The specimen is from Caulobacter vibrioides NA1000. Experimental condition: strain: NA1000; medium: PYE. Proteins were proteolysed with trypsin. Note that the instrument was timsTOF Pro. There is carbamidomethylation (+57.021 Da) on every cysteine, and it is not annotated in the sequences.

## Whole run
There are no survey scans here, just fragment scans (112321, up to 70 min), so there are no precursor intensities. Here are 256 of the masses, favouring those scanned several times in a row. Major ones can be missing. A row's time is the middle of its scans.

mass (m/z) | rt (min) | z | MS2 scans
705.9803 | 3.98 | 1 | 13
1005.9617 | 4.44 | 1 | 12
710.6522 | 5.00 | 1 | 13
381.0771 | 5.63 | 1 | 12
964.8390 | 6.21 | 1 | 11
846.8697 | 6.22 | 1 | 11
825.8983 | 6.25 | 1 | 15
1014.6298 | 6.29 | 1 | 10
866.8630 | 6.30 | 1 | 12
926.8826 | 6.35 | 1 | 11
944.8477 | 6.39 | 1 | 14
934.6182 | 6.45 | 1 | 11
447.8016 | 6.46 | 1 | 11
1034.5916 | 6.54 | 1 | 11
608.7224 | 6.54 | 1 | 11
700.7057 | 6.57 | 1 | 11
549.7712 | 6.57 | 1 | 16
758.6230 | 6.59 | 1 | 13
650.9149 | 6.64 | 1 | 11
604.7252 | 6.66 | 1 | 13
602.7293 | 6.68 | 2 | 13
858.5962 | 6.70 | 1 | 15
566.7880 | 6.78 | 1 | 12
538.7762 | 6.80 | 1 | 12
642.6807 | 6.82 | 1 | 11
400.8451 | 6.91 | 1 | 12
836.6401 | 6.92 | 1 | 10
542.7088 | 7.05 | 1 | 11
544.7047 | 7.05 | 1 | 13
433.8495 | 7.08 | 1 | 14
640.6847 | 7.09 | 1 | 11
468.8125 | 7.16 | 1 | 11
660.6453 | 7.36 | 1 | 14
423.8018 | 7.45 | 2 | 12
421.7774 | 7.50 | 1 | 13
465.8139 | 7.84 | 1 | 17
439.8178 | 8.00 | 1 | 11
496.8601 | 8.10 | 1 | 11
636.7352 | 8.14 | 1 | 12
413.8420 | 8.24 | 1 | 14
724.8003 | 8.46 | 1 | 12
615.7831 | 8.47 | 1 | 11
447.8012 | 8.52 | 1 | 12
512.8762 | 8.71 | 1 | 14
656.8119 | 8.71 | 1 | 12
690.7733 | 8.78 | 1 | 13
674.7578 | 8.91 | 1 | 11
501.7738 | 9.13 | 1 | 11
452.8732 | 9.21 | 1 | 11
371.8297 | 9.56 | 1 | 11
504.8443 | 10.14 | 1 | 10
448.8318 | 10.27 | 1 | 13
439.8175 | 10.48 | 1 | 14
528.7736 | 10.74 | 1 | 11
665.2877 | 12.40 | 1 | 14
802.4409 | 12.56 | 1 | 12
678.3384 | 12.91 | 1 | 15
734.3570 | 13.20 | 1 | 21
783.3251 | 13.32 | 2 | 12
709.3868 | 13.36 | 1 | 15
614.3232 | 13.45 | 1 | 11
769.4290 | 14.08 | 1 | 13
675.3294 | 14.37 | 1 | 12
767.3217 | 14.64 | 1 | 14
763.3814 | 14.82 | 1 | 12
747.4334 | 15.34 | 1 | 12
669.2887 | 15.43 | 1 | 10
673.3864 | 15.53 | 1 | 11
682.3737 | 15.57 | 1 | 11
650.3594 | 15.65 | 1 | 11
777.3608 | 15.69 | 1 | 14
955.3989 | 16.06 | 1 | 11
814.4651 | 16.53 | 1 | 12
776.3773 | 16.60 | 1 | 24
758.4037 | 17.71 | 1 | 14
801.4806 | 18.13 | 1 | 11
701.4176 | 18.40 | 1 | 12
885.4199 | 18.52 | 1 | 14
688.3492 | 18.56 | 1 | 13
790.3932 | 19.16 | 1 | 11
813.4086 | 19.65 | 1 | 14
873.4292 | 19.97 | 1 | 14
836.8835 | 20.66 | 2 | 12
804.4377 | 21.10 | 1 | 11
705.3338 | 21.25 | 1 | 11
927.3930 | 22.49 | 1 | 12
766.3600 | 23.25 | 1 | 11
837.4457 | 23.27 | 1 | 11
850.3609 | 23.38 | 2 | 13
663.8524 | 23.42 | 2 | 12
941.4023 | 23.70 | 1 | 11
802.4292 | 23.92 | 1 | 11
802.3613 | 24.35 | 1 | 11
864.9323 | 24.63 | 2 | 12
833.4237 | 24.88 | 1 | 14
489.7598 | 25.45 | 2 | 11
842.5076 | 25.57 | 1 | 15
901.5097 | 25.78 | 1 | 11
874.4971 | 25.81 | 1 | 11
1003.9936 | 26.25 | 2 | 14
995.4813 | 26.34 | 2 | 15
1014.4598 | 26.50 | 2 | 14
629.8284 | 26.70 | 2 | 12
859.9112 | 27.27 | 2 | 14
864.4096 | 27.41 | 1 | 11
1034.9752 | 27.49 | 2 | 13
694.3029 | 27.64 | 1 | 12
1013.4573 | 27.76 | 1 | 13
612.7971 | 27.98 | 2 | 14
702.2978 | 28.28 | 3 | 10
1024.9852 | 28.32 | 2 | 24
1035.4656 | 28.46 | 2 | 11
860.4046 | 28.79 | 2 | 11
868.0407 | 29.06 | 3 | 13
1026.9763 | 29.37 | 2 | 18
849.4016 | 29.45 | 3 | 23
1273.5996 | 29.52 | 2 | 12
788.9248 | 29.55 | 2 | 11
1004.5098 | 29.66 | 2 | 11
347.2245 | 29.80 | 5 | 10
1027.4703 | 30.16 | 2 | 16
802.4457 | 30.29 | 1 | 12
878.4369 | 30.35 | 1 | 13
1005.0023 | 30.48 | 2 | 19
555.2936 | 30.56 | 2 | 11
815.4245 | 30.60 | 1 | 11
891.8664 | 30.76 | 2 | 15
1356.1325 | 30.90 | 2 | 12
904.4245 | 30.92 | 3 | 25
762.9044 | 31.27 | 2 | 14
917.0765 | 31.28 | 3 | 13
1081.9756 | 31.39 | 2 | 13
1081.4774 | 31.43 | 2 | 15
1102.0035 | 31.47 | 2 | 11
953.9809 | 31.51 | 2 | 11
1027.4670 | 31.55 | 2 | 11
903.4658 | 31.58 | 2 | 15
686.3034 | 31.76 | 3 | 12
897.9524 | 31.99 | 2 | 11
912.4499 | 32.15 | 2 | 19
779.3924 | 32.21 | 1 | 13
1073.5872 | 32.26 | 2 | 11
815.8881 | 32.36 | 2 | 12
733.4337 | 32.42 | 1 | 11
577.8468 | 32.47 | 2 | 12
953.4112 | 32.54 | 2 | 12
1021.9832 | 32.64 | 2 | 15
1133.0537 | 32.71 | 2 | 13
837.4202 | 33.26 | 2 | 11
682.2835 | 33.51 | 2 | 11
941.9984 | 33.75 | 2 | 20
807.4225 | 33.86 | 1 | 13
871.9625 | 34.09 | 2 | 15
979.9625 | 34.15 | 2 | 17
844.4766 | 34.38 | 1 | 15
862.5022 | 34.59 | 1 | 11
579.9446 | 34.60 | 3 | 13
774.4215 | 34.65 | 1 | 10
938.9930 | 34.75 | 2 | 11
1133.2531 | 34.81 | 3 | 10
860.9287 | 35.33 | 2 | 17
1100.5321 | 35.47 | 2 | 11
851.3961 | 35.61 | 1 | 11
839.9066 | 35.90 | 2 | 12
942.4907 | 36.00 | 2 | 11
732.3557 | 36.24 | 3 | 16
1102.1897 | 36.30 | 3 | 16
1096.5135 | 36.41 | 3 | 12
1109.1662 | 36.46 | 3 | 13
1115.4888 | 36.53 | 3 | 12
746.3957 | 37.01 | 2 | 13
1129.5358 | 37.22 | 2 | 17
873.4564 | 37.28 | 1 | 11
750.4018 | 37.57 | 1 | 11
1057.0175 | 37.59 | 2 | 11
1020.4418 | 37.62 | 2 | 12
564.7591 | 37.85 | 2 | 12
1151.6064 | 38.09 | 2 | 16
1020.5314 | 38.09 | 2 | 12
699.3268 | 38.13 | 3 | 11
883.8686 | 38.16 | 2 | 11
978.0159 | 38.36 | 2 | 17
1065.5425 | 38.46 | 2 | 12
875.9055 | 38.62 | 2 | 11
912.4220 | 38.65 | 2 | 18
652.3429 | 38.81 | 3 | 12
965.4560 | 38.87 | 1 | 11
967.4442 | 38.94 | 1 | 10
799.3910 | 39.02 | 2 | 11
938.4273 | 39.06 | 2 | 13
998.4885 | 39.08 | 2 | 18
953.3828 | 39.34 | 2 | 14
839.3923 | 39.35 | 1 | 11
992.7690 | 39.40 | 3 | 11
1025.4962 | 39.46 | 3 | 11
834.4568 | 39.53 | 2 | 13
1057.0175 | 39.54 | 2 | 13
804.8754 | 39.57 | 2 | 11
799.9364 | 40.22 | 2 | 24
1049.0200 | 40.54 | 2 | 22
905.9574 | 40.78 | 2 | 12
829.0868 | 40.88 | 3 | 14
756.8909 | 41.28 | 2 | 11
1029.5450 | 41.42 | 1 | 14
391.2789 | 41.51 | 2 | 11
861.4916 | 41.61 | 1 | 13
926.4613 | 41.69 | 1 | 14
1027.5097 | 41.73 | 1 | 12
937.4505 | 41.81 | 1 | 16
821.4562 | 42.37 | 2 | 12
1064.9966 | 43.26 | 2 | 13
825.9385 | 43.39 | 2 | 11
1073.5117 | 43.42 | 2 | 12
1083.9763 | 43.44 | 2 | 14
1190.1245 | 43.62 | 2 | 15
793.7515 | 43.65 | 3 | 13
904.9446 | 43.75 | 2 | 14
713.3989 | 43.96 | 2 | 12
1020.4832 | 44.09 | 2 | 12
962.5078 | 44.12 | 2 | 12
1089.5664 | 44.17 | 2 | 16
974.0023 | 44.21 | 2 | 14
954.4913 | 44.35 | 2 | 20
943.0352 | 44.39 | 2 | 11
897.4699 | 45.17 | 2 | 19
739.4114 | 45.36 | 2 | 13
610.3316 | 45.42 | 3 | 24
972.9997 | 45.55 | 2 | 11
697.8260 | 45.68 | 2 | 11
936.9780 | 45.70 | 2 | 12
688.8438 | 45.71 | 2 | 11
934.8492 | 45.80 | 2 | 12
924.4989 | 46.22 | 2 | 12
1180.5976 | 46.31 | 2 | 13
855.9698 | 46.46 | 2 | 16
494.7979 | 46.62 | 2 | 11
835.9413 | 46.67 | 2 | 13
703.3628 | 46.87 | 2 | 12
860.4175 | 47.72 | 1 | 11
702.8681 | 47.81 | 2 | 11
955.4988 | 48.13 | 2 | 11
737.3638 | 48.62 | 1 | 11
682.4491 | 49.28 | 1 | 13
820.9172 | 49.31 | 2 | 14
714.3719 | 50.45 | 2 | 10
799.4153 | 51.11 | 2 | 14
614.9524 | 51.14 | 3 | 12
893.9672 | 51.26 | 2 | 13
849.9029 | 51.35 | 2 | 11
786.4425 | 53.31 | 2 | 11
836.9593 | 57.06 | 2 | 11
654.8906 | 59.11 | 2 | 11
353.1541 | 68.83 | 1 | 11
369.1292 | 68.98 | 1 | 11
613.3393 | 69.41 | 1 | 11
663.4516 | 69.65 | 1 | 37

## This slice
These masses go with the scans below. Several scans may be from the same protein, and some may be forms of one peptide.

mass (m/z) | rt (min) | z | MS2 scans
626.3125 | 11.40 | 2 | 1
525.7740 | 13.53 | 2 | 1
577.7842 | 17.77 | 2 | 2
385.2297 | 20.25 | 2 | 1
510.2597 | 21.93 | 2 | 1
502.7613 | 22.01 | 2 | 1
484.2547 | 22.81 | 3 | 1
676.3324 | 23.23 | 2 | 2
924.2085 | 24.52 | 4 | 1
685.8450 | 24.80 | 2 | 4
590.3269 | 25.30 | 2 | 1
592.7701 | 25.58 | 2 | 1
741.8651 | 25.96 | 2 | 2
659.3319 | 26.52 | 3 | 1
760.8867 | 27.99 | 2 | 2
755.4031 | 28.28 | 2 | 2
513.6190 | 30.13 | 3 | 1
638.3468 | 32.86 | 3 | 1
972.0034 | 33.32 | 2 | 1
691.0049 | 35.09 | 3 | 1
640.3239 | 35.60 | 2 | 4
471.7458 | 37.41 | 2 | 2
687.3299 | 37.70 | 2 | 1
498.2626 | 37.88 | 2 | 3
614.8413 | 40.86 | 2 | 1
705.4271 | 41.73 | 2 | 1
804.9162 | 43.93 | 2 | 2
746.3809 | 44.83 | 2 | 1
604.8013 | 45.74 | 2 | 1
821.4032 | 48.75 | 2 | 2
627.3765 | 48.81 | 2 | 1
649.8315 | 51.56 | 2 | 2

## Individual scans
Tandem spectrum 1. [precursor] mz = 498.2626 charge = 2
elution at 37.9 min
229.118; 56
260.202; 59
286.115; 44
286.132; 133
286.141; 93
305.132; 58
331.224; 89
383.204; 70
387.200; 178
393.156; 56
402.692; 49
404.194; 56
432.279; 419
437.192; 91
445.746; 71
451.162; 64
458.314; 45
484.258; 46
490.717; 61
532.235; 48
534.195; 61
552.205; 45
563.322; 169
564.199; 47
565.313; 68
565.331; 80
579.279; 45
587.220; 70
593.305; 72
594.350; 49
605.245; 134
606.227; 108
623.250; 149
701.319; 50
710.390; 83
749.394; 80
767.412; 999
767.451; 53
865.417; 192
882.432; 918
Candidate: LDGFMTALK [0.99]
From: Transcriptional regulator xylR (xylR, A0A0H3CCI6)
Annotation:
  229.118 b_2
  260.202 y_2
  286.141 b_3
  432.279 y_4
  451.162 internal DGFM
  563.322 y_5
  710.390 y_6
  749.394 y_7-H2O
  767.412 y_7
  865.417 y_8-NH3
  882.432 y_8

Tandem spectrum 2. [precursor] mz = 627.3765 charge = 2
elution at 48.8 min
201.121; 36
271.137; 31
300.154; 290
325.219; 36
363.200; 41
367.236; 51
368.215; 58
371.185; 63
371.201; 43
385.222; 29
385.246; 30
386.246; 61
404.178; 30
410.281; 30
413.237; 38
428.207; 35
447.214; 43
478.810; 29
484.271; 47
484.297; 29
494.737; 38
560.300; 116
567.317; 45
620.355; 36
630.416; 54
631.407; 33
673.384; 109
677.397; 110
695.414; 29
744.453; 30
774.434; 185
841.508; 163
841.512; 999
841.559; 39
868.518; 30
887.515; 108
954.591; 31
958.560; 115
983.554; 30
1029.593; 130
Candidate: ADLIPNLVATVK [0.90]
From: LemA protein (CCNA_03568, A0A0H3CDF3)
Annotation:
  201.121 internal TV
  300.154 b_3
  413.237 b_4
  630.416 y_6
  744.453 y_7
  841.512 y_8
  954.591 y_9

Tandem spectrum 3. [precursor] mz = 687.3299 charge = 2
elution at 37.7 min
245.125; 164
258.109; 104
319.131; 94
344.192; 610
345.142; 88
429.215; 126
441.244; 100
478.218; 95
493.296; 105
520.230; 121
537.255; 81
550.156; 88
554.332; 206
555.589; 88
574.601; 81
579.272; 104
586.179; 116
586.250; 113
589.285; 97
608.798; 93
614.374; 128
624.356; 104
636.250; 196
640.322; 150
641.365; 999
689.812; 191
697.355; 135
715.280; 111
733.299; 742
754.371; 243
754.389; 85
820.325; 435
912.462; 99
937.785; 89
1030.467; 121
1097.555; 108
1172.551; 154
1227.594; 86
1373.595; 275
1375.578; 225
Candidate: PFVPLSPSSAGGEE [0.99]
From: DUF1353 domain-containing protein (CCNA_00582, A0A0H3C5T5)
Annotation:
  245.125 b_2
  344.192 b_3
  441.244 b_4
  554.332 b_5
  636.250 y_7
  641.365 b_6
  715.280 y_8-H2O
  733.299 y_8
  820.325 y_9
  912.462 b_9
  1030.467 y_11
  1097.555 b_12

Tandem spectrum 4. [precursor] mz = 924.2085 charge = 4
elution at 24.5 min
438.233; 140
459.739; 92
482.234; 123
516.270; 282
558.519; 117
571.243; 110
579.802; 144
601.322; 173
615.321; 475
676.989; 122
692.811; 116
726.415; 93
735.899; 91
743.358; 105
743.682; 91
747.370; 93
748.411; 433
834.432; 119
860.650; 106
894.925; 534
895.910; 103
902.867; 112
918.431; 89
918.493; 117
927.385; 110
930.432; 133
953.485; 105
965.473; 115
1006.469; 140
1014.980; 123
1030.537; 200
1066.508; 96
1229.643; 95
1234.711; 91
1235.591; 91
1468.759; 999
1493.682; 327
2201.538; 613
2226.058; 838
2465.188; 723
Candidate: RPAPTPQPGQQAPAAPTPAAPPTPPSASQTPYNHSAH [0.60]
From: Bactofilin B BacB (bacB, A0A0H3CDZ6), if the peptide is right
Annotation:
  438.233 internal PAAPT
  482.234 internal PGQQA
  579.802 b_11++
  615.321 b_12++
  748.411 b_7
  894.925 y_17++
  930.432 y_18++
  953.485 b_20++
  1030.537 b_10
  1229.643 b_12
  1468.759 b_15
  1493.682 y_14
  2226.058 y_22
  2465.188 y_25

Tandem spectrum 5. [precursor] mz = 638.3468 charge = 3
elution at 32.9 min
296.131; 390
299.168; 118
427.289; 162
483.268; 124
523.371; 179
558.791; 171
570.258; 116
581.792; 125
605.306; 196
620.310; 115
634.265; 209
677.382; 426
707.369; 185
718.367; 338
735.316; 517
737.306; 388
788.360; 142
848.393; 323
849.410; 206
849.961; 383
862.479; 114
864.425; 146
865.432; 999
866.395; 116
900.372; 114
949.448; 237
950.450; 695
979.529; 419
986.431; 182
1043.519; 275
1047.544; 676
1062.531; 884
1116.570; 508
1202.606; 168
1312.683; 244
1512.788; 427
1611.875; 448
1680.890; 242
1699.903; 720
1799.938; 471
Candidate: LTSVVTHGGLDGVTSQLTK [0.90]
From: FeS assembly protein SufD (sufD, A0A0H3C7S9)
Annotation:
  483.268 b_10++
  677.382 y_6
  707.369 y_14++
  849.961 y_17++
  1312.683 y_13
  1512.788 y_15
  1611.875 y_16
  1680.890 y_17-H2O
  1799.938 y_18

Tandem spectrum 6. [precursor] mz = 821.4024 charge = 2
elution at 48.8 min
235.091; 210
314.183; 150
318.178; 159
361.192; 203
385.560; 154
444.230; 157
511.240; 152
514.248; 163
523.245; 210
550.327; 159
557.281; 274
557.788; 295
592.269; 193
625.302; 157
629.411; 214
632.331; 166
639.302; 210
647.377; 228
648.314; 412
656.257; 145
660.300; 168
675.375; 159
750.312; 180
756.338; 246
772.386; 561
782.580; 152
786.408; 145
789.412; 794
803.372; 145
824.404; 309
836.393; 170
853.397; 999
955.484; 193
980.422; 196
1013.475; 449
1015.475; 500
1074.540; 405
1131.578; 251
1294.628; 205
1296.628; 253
Candidate: IGLLYDNPSTGYLSE [0.99]
From: Transcriptional regulator xylR (xylR, A0A0H3CCI6)
Annotation:
  235.091 y_2
  511.240 y_4
  647.377 a_6
  675.375 b_6
  756.338 y_7
  772.386 b_7-NH3
  789.412 b_7
  853.397 y_8
  955.484 b_9-H2O
  1074.540 b_10
  1131.578 b_11
  1294.628 b_12

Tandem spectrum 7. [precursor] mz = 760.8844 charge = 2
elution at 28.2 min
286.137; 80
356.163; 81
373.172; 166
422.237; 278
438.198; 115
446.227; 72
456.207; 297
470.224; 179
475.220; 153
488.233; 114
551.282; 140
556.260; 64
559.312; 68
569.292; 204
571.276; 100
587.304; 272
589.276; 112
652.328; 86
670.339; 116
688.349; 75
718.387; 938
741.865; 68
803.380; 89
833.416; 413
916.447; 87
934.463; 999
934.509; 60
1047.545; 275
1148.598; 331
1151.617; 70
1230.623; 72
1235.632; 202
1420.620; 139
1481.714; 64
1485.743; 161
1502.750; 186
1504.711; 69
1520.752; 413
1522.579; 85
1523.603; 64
Candidate: VDASTITDPAQFQK [0.99]
From: LemA protein (CCNA_03568, A0A0H3CDF3)
Annotation:
  286.137 b_3
  373.172 b_4
  422.237 y_3
  456.207 b_5-H2O
  559.312 a_6
  569.292 b_6-H2O
  587.304 b_6
  670.339 b_7-H2O
  688.349 b_7
  718.387 y_6
  803.380 b_8
  833.416 y_7
  916.447 y_8-H2O
  934.463 y_8
  1047.545 y_9
  1148.598 y_10
  1235.632 y_11
  1520.752 parent

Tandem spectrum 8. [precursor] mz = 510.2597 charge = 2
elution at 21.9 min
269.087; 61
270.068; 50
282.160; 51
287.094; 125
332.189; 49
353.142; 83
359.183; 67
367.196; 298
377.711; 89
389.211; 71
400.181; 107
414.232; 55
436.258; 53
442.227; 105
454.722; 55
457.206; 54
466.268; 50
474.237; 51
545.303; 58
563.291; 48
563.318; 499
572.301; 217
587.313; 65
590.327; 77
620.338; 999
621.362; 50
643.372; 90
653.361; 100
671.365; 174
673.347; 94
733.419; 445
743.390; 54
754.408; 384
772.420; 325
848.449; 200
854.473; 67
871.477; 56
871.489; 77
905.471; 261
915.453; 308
Candidate: NGDLGPVYGK [0.99]
From: Thymidylate synthase (thyA, Q9A6H0)
Annotation:
  269.087 b_3-H2O
  270.068 b_3-NH3
  282.160 y_5++
  287.094 b_3
  367.196 y_3
  400.181 b_4
  457.206 b_5
  466.268 y_4
  563.318 y_5
  620.338 y_6
  733.419 y_7
  848.449 y_8
  905.471 y_9

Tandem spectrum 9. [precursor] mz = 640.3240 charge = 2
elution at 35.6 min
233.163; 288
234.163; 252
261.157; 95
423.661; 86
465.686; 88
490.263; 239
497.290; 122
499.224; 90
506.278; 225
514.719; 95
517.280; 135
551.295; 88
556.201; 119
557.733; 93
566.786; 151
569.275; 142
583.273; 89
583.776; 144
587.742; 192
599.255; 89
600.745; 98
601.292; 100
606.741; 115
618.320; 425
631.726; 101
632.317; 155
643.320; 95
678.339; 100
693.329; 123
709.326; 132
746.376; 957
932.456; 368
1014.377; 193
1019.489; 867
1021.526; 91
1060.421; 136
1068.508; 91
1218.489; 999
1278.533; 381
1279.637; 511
Candidate: FLSWQQSIDR [0.99]
From: CtrA inhibitory protein SciP (sciP, A0A0H3C507)
Annotation:
  233.163 a_2
  261.157 b_2
  490.263 y_4
  566.786 y_9++
  601.292 y_5-NH3
  618.320 y_5
  746.376 y_6
  932.456 y_7
  1019.489 y_8
  1279.637 parent

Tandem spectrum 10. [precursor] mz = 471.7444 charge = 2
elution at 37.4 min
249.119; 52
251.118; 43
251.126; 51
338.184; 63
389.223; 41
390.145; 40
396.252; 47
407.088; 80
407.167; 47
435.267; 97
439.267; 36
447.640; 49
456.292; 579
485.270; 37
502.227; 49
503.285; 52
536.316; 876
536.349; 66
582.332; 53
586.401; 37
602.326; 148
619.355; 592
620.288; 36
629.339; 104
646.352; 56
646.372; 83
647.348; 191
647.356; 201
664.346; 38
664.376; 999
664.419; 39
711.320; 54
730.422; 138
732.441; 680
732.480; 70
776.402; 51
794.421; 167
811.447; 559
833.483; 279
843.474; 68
Candidate: MFQTFLR [0.98]
From: Flagellar FliL protein (fliL, B8GXB6)
Annotation:
  251.118 a_2
  390.145 b_3-NH3
  407.167 b_3
  435.267 y_3
  536.316 y_4
  646.372 y_5-H2O
  647.348 y_5-NH3
  664.376 y_5
  794.421 y_6-NH3
  811.447 y_6

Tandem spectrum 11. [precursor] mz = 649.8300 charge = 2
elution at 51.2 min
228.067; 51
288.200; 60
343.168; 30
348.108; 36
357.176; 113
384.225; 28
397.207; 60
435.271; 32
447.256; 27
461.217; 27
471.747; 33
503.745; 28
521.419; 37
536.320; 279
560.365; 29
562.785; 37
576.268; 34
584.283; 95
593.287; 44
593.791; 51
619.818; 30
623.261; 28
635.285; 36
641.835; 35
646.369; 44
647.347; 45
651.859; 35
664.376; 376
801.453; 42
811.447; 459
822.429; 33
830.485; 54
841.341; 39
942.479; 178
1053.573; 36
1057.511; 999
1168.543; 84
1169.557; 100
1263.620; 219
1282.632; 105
Relative to scan 10, this peptide measures about 356.17 Da heavier. Recurring here: that scan's y_3, y_4, y_5 and y_6.
Candidate: LQDMFQTFLR [0.99]
From: Flagellar FliL protein (fliL, B8GXB6)
Annotation:
  288.200 y_2
  357.176 b_3
  435.271 y_3
  471.747 y_7++
  536.320 y_4
  584.283 y_9-H2O++
  593.287 y_9++
  593.791 y_9++ isotope
  635.285 b_5
  646.369 y_5-H2O
  647.347 y_5-NH3
  664.376 y_5
  811.447 y_6
  942.479 y_7
  1057.511 y_8
  1168.543 y_9-NH3

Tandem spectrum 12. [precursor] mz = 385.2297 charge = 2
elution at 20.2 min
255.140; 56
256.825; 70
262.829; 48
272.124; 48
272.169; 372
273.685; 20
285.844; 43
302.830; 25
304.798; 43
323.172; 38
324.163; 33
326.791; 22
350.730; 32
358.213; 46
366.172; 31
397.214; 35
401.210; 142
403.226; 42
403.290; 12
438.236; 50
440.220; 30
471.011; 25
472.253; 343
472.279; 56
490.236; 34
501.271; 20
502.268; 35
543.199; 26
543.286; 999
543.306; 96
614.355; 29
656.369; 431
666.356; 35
Candidate: LLAAEPR [0.99]
From: Transcriptional regulator xylR (xylR, A0A0H3CCI6)
Annotation:
  255.140 y_2-NH3
  272.124 internal AAE
  272.169 y_2
  401.210 y_3
  472.253 y_4
  543.286 y_5
  656.369 y_6

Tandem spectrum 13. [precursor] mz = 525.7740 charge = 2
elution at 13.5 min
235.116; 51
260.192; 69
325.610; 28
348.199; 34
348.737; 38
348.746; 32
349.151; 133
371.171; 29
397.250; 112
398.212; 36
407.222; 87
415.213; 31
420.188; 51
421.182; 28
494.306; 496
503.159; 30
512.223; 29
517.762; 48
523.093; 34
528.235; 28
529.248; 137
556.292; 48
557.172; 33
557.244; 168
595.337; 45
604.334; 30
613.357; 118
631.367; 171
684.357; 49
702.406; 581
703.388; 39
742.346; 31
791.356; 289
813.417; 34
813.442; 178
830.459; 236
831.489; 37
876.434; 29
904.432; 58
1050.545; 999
Candidate: GYQAHPHIK [0.99]
From: Thymidylate synthase (thyA, Q9A6H0)
Annotation:
  235.116 internal HP
  260.192 y_2
  348.199 internal PHI
  349.151 b_3
  397.250 y_3
  407.222 y_7-NH3++
  420.188 b_4
  494.306 y_4
  529.248 a_5
  557.244 b_5
  631.367 y_5
  702.406 y_6
  791.356 b_7
  813.442 y_7-NH3
  830.459 y_7
  904.432 b_8
  1050.545 parent

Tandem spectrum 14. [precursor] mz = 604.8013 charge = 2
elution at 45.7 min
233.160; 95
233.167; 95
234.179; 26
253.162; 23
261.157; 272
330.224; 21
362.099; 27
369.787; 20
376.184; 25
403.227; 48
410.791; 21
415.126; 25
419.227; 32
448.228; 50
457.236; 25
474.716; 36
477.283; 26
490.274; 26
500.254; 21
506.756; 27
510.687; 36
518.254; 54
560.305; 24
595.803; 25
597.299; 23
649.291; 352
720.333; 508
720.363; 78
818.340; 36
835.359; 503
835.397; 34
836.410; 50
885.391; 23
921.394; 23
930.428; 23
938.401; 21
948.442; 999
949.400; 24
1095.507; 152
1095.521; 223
Candidate: IFLDAMDDLR [0.99]
From: DUF1353 domain-containing protein (CCNA_00582, A0A0H3C5T5)
Annotation:
  233.167 a_2
  261.157 b_2
  362.099 internal MDD
  376.184 internal FLD
  403.227 y_3
  474.716 y_8++
  518.254 y_4
  560.305 b_5
  595.803 parent-H2O++
  649.291 y_5
  720.333 y_6
  818.340 y_7-NH3
  835.359 y_7
  921.394 b_8
  930.428 y_8-H2O
  948.442 y_8
  1095.507 y_9

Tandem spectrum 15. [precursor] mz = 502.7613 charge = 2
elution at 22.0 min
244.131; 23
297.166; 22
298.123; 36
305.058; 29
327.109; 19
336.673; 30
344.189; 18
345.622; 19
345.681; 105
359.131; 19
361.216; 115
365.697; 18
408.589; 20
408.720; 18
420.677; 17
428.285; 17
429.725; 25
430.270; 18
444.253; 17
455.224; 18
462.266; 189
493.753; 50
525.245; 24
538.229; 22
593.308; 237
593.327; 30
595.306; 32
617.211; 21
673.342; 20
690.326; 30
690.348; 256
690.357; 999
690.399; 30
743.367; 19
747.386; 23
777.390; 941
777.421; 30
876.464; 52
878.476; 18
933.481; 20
Candidate: AGVSPMTVSR [0.99]
From: Transcriptional regulator xylR (xylR, A0A0H3CCI6)
Annotation:
  336.673 y_6-H2O++
  344.189 y_3-NH3
  345.681 y_6++
  361.216 y_3
  429.725 y_8-H2O++
  444.253 y_4-H2O
  462.266 y_4
  493.753 parent-H2O++
  525.245 b_6-H2O
  593.308 y_5
  673.342 y_6-NH3
  690.357 y_6
  743.367 b_8
  777.390 y_7
  876.464 y_8
  933.481 y_9

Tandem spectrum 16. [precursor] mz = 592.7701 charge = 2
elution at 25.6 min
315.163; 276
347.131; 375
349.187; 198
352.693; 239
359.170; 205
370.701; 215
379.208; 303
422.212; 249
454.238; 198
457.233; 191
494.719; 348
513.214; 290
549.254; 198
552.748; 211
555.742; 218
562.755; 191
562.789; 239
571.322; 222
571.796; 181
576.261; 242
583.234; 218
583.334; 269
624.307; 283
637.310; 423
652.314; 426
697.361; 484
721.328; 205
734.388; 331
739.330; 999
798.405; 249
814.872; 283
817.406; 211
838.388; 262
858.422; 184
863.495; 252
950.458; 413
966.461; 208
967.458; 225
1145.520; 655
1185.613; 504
Candidate: SMGAVSASDFGR [0.90]
From: Endoglucanase H (CCNA_02137, A0A0H3C9N9)
Annotation:
  379.208 y_3
  549.254 y_11++
  721.328 y_7-H2O
  739.330 y_7
  966.461 y_10
  967.458 y_10 isotope

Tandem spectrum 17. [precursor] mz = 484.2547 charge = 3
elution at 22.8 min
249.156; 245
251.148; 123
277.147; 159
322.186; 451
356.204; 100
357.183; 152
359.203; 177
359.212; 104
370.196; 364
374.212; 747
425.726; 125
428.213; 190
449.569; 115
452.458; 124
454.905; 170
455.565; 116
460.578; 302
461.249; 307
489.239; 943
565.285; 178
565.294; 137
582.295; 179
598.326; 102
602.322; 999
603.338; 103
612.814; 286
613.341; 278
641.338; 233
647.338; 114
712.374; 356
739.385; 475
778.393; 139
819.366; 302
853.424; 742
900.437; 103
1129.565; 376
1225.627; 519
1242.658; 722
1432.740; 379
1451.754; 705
Candidate: AHLYLNHLDQAR [0.99]
From: Thymidylate synthase (thyA, Q9A6H0)
Annotation:
  251.148 internal HL
  322.186 b_3
  356.204 y_3-H2O
  357.183 y_3-NH3
  370.196 y_6++
  374.212 y_3
  428.213 internal LDQA
  460.578 y_11+++
  489.239 y_4
  565.294 y_9++
  598.326 b_5
  602.322 y_5
  712.374 b_6
  739.385 y_6
  853.424 y_7
  1129.565 y_9
  1225.627 y_10-NH3
  1242.658 y_10

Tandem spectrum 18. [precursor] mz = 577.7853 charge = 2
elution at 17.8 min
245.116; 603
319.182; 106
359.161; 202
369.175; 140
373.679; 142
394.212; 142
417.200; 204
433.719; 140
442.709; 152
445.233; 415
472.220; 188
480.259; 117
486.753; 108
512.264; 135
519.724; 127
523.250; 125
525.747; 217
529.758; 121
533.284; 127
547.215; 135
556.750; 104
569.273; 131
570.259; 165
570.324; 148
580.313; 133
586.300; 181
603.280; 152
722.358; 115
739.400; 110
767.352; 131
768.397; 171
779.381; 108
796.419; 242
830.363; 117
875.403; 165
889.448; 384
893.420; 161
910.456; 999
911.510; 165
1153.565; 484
Candidate: KHQTLMGNPE [0.95]
From: Endoglucanase H (CCNA_02137, A0A0H3C9N9)
Annotation:
  245.116 y_2
  359.161 y_3
  394.212 b_3
  480.259 internal HQTL
  547.215 y_5
  569.273 parent-NH3++
  722.358 b_6-NH3
  739.400 b_6
  779.381 b_7-NH3
  796.419 b_7
  893.420 b_8-NH3
  910.456 b_8

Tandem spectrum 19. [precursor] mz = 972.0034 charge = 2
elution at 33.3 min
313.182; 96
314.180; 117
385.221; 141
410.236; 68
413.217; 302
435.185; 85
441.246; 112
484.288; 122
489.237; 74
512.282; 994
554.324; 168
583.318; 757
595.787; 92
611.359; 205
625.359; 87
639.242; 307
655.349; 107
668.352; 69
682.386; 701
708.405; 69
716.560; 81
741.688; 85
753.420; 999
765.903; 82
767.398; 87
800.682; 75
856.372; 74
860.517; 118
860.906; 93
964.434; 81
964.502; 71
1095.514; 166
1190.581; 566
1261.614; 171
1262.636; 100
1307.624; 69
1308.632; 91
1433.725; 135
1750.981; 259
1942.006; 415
Candidate: AAGAAAVAVAPGTASADMATIR [0.60]
From: Transcriptional regulator xylR (xylR, A0A0H3CCI6), if the peptide is right
Annotation:
  385.221 a_6
  413.217 b_6
  484.288 a_7
  512.282 b_7
  583.318 b_8
  595.787 y_12++
  682.386 b_9
  753.420 b_10
  765.903 y_16++
  1190.581 y_12
  1261.614 y_13

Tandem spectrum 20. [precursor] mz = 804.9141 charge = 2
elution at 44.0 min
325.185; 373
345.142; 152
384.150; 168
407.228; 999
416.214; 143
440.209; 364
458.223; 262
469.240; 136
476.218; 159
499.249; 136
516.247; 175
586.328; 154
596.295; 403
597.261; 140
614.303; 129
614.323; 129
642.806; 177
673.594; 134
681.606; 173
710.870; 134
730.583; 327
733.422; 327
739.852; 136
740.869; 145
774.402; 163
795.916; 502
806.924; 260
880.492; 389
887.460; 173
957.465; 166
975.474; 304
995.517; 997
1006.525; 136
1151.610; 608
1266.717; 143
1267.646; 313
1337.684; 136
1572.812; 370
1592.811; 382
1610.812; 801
Candidate: LGTADGVDFVNIYPK [0.99]
From: Endoglucanase H (CCNA_02137, A0A0H3C9N9)
Annotation:
  325.185 b_4-H2O
  345.142 internal GTAD
  407.228 y_3
  440.209 b_5-H2O
  458.223 b_5
  733.422 y_6
  795.916 parent-H2O++
  880.492 y_7
  957.465 b_10-H2O
  975.474 b_10
  995.517 y_8
  1151.610 y_10

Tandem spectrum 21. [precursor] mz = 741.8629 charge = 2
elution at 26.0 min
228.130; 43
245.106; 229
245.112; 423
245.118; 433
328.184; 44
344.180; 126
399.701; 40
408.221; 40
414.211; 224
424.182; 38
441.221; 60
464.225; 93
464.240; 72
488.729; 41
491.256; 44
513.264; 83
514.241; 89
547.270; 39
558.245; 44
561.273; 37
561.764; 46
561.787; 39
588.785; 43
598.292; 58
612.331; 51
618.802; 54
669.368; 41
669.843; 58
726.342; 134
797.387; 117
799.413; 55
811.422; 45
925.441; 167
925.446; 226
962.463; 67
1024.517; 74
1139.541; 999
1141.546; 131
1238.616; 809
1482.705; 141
Candidate: YIHPASGAQVDVPE [0.90]
From: DUF1353 domain-containing protein (CCNA_00582, A0A0H3C5T5)
Annotation:
  245.112 y_2
  344.180 y_3
  414.211 b_3
  561.273 b_11-H2O++
  561.764 b_11-NH3++
  797.387 b_8
  925.446 b_9
  1024.517 b_10
  1139.541 b_11
  1238.616 b_12
  1482.705 parent

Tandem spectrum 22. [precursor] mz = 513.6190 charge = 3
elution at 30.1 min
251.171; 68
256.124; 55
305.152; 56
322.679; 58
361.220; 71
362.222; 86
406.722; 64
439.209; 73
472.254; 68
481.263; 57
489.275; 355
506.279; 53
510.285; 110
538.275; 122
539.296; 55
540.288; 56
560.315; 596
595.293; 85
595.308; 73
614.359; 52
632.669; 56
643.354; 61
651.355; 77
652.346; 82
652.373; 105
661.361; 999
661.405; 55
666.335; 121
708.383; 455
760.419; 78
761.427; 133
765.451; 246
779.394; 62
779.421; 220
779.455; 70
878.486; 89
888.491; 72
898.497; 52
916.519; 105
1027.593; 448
Candidate: IHGMVIGAVTAQSVR [0.99]
From: Bactofilin B BacB (bacB, A0A0H3CDZ6)
Annotation:
  361.220 y_3
  439.209 b_4
  472.254 y_4-NH3
  481.263 b_10-H2O++
  489.275 y_4
  510.285 a_5
  538.275 b_5
  560.315 y_5
  643.354 y_6-H2O
  651.355 b_6
  661.361 y_6
  708.383 b_7
  760.419 y_7
  761.427 b_8-H2O
  779.421 b_8
  878.486 b_9
  888.491 y_9

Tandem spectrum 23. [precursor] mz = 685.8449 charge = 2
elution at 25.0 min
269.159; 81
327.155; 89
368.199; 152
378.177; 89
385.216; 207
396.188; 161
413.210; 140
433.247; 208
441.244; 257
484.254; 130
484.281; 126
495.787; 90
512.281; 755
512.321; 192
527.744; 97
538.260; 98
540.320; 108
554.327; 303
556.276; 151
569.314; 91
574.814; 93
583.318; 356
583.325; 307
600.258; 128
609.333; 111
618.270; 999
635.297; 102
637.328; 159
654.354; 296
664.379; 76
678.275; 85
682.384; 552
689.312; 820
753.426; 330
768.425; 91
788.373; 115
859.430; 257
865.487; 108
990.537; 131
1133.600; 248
Candidate: AAGAAAVAVAPGTASAD [0.90]
From: Transcriptional regulator xylR (xylR, A0A0H3CCI6)
Annotation:
  385.216 a_6
  413.210 b_6
  512.281 b_7
  583.318 b_8
  600.258 y_7-H2O
  618.270 y_7
  664.379 b_9-H2O
  682.384 b_9
  689.312 y_8
  753.426 b_10
  788.373 y_9
  859.430 y_10
  990.537 b_13-H2O

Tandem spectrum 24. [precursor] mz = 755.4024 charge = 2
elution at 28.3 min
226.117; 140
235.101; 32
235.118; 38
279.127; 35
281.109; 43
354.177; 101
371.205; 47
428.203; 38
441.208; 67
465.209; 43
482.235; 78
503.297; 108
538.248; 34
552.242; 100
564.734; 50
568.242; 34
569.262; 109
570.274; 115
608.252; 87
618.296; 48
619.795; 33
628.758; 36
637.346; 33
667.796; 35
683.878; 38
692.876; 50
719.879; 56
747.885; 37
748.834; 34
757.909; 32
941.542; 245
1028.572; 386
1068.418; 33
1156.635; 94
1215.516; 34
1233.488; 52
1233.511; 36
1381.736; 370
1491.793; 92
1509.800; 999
Candidate: AGPQQSPDIIQVTR [0.99]
From: Endoglucanase H (CCNA_02137, A0A0H3C9N9)
Annotation:
  226.117 b_3
  354.177 b_4
  441.208 internal PQQS
  465.209 b_5-NH3
  482.235 b_5
  503.297 y_4
  552.242 b_6-NH3
  569.262 b_6
  719.879 y_13++
  941.542 y_8
  1028.572 y_9
  1156.635 y_10
  1381.736 y_12
  1509.800 parent

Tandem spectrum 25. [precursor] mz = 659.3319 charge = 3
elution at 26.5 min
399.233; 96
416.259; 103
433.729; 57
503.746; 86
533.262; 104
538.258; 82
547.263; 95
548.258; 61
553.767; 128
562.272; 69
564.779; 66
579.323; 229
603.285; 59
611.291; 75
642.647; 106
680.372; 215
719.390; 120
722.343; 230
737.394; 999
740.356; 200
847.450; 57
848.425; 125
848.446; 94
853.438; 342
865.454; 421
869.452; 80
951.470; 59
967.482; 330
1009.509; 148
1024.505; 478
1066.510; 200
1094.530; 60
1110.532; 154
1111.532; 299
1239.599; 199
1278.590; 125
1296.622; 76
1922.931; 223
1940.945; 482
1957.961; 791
Candidate: ELRPEDLNGSQGTYQLR [0.99]
From: Flagellar FliL protein (fliL, B8GXB6)
Annotation:
  399.233 b_3
  416.259 y_3
  503.746 b_9-H2O++
  547.263 b_10-H2O++
  553.767 y_10-NH3++
  562.272 y_10++
  579.323 y_4
  611.291 b_11-H2O++
  680.372 y_5
  719.390 y_6-H2O
  722.343 b_6-H2O
  737.394 y_6
  740.356 b_6
  847.450 y_7-H2O
  848.425 y_7-NH3
  853.438 b_7
  865.454 y_7
  967.482 b_8
  1009.509 y_9
  1024.505 b_9
  1094.530 b_10-NH3
  1111.532 b_10
  1239.599 b_11
  1278.590 b_12-H2O
  1296.622 b_12

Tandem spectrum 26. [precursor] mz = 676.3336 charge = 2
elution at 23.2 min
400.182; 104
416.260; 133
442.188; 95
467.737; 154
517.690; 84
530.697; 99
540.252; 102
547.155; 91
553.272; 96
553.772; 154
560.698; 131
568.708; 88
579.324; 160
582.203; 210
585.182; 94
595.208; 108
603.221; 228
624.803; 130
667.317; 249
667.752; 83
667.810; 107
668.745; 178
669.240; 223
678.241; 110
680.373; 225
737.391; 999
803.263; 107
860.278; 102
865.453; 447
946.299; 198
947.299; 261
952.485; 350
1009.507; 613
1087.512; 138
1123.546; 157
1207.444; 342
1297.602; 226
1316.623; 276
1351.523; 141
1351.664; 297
Relative to scan 25, the neutral mass is about 624.32 Da lighter. The peaks in common include scan 25's y_3, y_4, y_5, y_6, y_7 and y_9. Moved by the same mass: that scan's b_9 to 400.182 (b_4 here).
Candidate: DLNGSQGTYQLR [0.99]
From: Flagellar FliL protein (fliL, B8GXB6)
Annotation:
  400.182 b_4
  416.260 y_3
  467.737 y_8-H2O++
  553.272 y_10-H2O++
  579.324 y_4
  680.373 y_5
  737.391 y_6
  865.453 y_7
  952.485 y_8
  1009.507 y_9
  1123.546 y_10
  1351.664 parent

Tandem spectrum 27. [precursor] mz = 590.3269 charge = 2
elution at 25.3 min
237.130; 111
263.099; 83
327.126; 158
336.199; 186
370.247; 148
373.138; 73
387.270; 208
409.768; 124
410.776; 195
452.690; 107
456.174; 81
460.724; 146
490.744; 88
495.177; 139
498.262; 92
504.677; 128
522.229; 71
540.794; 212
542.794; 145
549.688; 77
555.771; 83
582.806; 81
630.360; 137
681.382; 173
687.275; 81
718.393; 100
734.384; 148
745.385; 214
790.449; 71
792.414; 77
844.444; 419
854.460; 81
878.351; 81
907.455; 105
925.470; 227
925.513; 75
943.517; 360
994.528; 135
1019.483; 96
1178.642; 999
Candidate: VHVVDAGDIVR [0.99]
From: RND family efflux transporter, MFP subunit (CCNA_00979, A0A0H3C6V7)
Annotation:
  237.130 b_2
  336.199 b_3
  370.247 y_3-NH3
  387.270 y_3
  540.794 y_10++
  630.360 y_6
  745.385 y_7
  844.444 y_8
  925.513 y_9-H2O
  943.517 y_9

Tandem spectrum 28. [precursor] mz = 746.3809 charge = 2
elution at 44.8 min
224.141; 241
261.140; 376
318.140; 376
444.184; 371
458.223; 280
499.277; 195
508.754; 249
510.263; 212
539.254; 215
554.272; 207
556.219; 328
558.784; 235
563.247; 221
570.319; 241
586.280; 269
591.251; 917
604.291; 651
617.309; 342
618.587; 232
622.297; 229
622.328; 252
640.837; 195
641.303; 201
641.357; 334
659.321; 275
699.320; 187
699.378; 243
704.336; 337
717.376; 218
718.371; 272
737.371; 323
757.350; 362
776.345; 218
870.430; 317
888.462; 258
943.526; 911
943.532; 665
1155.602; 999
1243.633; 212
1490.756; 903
Candidate: SNQNFLALQSQLE [0.90]
From: LemA protein (CCNA_03568, A0A0H3CDF3)
Annotation:
  261.140 y_2
  444.184 b_4
  458.223 y_4-H2O
  586.280 y_5-H2O
  591.251 b_5
  604.291 y_5
  699.378 y_6-H2O
  704.336 b_6
  717.376 y_6
  737.371 parent-H2O++
  757.350 b_7-H2O
  870.430 b_8-H2O
  888.462 b_8

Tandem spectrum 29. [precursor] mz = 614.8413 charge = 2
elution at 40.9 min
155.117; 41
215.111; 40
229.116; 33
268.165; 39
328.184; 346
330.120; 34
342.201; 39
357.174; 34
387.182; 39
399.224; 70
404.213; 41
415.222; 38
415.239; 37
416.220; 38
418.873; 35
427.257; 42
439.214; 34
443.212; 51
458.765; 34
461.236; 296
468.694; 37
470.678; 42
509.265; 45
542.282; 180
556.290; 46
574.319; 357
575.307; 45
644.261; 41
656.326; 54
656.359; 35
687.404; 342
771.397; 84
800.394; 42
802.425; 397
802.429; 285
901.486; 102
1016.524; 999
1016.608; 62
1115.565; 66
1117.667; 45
Candidate: LVDVDLLGDAAK [0.99]
From: Endoglucanase H (CCNA_02137, A0A0H3C9N9)
Annotation:
  229.116 internal DL
  328.184 b_3
  342.201 internal DLL
  357.174 internal LGDA
  387.182 y_4-NH3
  399.224 internal DLLG
  404.213 y_4
  427.257 b_4
  443.212 internal DVDL
  461.236 y_5
  542.282 b_5
  574.319 y_6
  687.404 y_7
  802.429 y_8
  1016.524 y_10

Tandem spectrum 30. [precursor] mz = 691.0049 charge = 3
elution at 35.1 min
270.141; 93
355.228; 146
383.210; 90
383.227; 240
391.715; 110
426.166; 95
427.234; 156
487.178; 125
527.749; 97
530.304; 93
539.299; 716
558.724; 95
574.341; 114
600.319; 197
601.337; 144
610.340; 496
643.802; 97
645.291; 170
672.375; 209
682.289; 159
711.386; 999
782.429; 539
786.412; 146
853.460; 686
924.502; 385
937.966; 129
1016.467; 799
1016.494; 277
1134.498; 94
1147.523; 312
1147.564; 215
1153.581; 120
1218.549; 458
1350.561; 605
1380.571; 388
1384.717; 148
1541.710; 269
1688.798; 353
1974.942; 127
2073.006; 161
Candidate: PTAIFAANDDMAAATAGVAHR [0.99]
From: Transcriptional regulator xylR (xylR, A0A0H3CCI6)
Annotation:
  270.141 b_3
  383.210 y_3
  383.227 b_4
  391.715 y_8++
  427.234 y_9++
  530.304 b_5
  539.299 y_5
  601.337 b_6
  610.340 y_6
  672.375 b_7
  711.386 y_7
  782.429 y_8
  786.412 b_8
  853.460 y_9
  924.502 y_10
  1016.467 b_10
  1147.523 b_11
  1218.549 b_12
  1541.710 y_16
  1688.798 b_18

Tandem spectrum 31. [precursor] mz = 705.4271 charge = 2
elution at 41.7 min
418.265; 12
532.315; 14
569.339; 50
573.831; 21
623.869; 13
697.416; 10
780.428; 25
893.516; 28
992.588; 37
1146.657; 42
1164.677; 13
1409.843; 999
Candidate: RADLIPNLVATVK [0.99]
From: LemA protein (CCNA_03568, A0A0H3CDF3)
Annotation:
  418.265 y_4
  532.315 b_10++
  569.339 b_5
  573.831 b_11-H2O++
  780.428 b_7
  893.516 b_8
  992.588 b_9
  1146.657 b_11-H2O
  1164.677 b_11
  1409.843 parent

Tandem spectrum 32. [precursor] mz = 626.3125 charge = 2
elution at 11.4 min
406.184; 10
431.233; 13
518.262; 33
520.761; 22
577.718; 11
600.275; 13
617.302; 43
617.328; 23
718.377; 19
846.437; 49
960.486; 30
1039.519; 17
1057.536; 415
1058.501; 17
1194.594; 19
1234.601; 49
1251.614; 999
Candidate: GHPNQTVSQQR [0.99]
From: Transcriptional regulator xylR (xylR, A0A0H3CCI6)
Annotation:
  406.184 b_4
  431.233 y_3
  518.262 y_4
  520.761 y_9-NH3++
  617.302 parent-H2O++
  617.328 y_5
  718.377 y_6
  846.437 y_7
  960.486 y_8
  1039.519 y_9-H2O
  1057.536 y_9
  1194.594 y_10
  1251.614 parent

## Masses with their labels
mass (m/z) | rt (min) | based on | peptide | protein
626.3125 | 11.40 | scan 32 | GHPNQTVSQQR | xylR
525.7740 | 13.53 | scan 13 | GYQAHPHIK | thyA
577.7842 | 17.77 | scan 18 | KHQTLMGNPE | Endoglucanase H (A0A0H3C9N9)
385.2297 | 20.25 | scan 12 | LLAAEPR | xylR
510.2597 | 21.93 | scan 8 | NGDLGPVYGK | thyA
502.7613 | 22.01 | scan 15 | AGVSPMTVSR | xylR
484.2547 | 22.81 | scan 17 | AHLYLNHLDQAR | thyA
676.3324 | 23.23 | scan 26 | DLNGSQGTYQLR | fliL
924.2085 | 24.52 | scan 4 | RPAPTPQPGQQAPAAPTPAAPPTPPSASQTPYNHSAH (uncertain) | bacB, if the peptide is right
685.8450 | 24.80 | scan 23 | AAGAAAVAVAPGTASAD | xylR
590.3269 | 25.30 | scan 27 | VHVVDAGDIVR | RND family efflux transporter, MFP subunit (A0A0H3C6V7)
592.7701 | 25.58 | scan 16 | SMGAVSASDFGR | Endoglucanase H (A0A0H3C9N9)
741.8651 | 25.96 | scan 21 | YIHPASGAQVDVPE | DUF1353 domain-containing protein (A0A0H3C5T5)
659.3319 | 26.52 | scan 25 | ELRPEDLNGSQGTYQLR | fliL
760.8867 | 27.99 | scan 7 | VDASTITDPAQFQK | LemA protein (A0A0H3CDF3)
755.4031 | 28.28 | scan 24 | AGPQQSPDIIQVTR | Endoglucanase H (A0A0H3C9N9)
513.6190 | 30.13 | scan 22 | IHGMVIGAVTAQSVR | bacB
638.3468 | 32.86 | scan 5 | LTSVVTHGGLDGVTSQLTK | sufD
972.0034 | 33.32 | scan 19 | AAGAAAVAVAPGTASADMATIR (uncertain) | xylR, if the peptide is right
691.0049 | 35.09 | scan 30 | PTAIFAANDDMAAATAGVAHR | xylR
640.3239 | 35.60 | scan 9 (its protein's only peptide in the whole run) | FLSWQQSIDR | sciP (rests on one peptide)
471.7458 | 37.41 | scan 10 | MFQTFLR | fliL
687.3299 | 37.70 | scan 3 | PFVPLSPSSAGGEE | DUF1353 domain-containing protein (A0A0H3C5T5)
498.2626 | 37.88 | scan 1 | LDGFMTALK | xylR
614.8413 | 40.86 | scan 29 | LVDVDLLGDAAK | Endoglucanase H (A0A0H3C9N9)
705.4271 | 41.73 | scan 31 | RADLIPNLVATVK | LemA protein (A0A0H3CDF3)
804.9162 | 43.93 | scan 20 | LGTADGVDFVNIYPK | Endoglucanase H (A0A0H3C9N9)
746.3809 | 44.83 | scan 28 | SNQNFLALQSQLE | LemA protein (A0A0H3CDF3)
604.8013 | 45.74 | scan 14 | IFLDAMDDLR | DUF1353 domain-containing protein (A0A0H3C5T5)
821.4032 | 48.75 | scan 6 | IGLLYDNPSTGYLSE | xylR
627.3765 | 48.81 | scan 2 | ADLIPNLVATVK | LemA protein (A0A0H3CDF3)
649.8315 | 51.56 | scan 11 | LQDMFQTFLR | fliL

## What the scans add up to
- Scans 1, 6, 12, 15, 23, 30 and 32: 7 peptides of Transcriptional regulator xylR (xylR, A0A0H3CCI6). These scans cover residues 25-34, 76-90, 150-166, 198-217 and 245-272 of its 351 residues. Scan 19 may belong here too.
- Scans 2, 7, 28 and 31: 4 peptides of LemA protein (CCNA_03568, A0A0H3CDF3). These scans cover residues 55-67, 92-105 and 132-144 of its 216 residues.
- Scans 3, 14 and 21: 3 peptides of DUF1353 domain-containing protein (CCNA_00582, A0A0H3C5T5). These scans cover residues 2-15, 50-63 and 111-120 of its 185 residues.
- Scans 8, 13 and 17: 3 peptides of Thymidylate synthase (thyA, Q9A6H0). These scans cover residues 103-112, 222-233 and 266-274 of its 279 residues.
- Scans 10, 11, 25 and 26: 4 peptides of Flagellar FliL protein (fliL, B8GXB6). These scans cover residues 152-178 of its 205 residues.
- Scans 16, 18, 20, 24 and 29: 5 peptides of Endoglucanase H (CCNA_02137, A0A0H3C9N9). These scans cover residues 118-132, 257-270, 448-457, 732-743 and 914-925 of its 958 residues.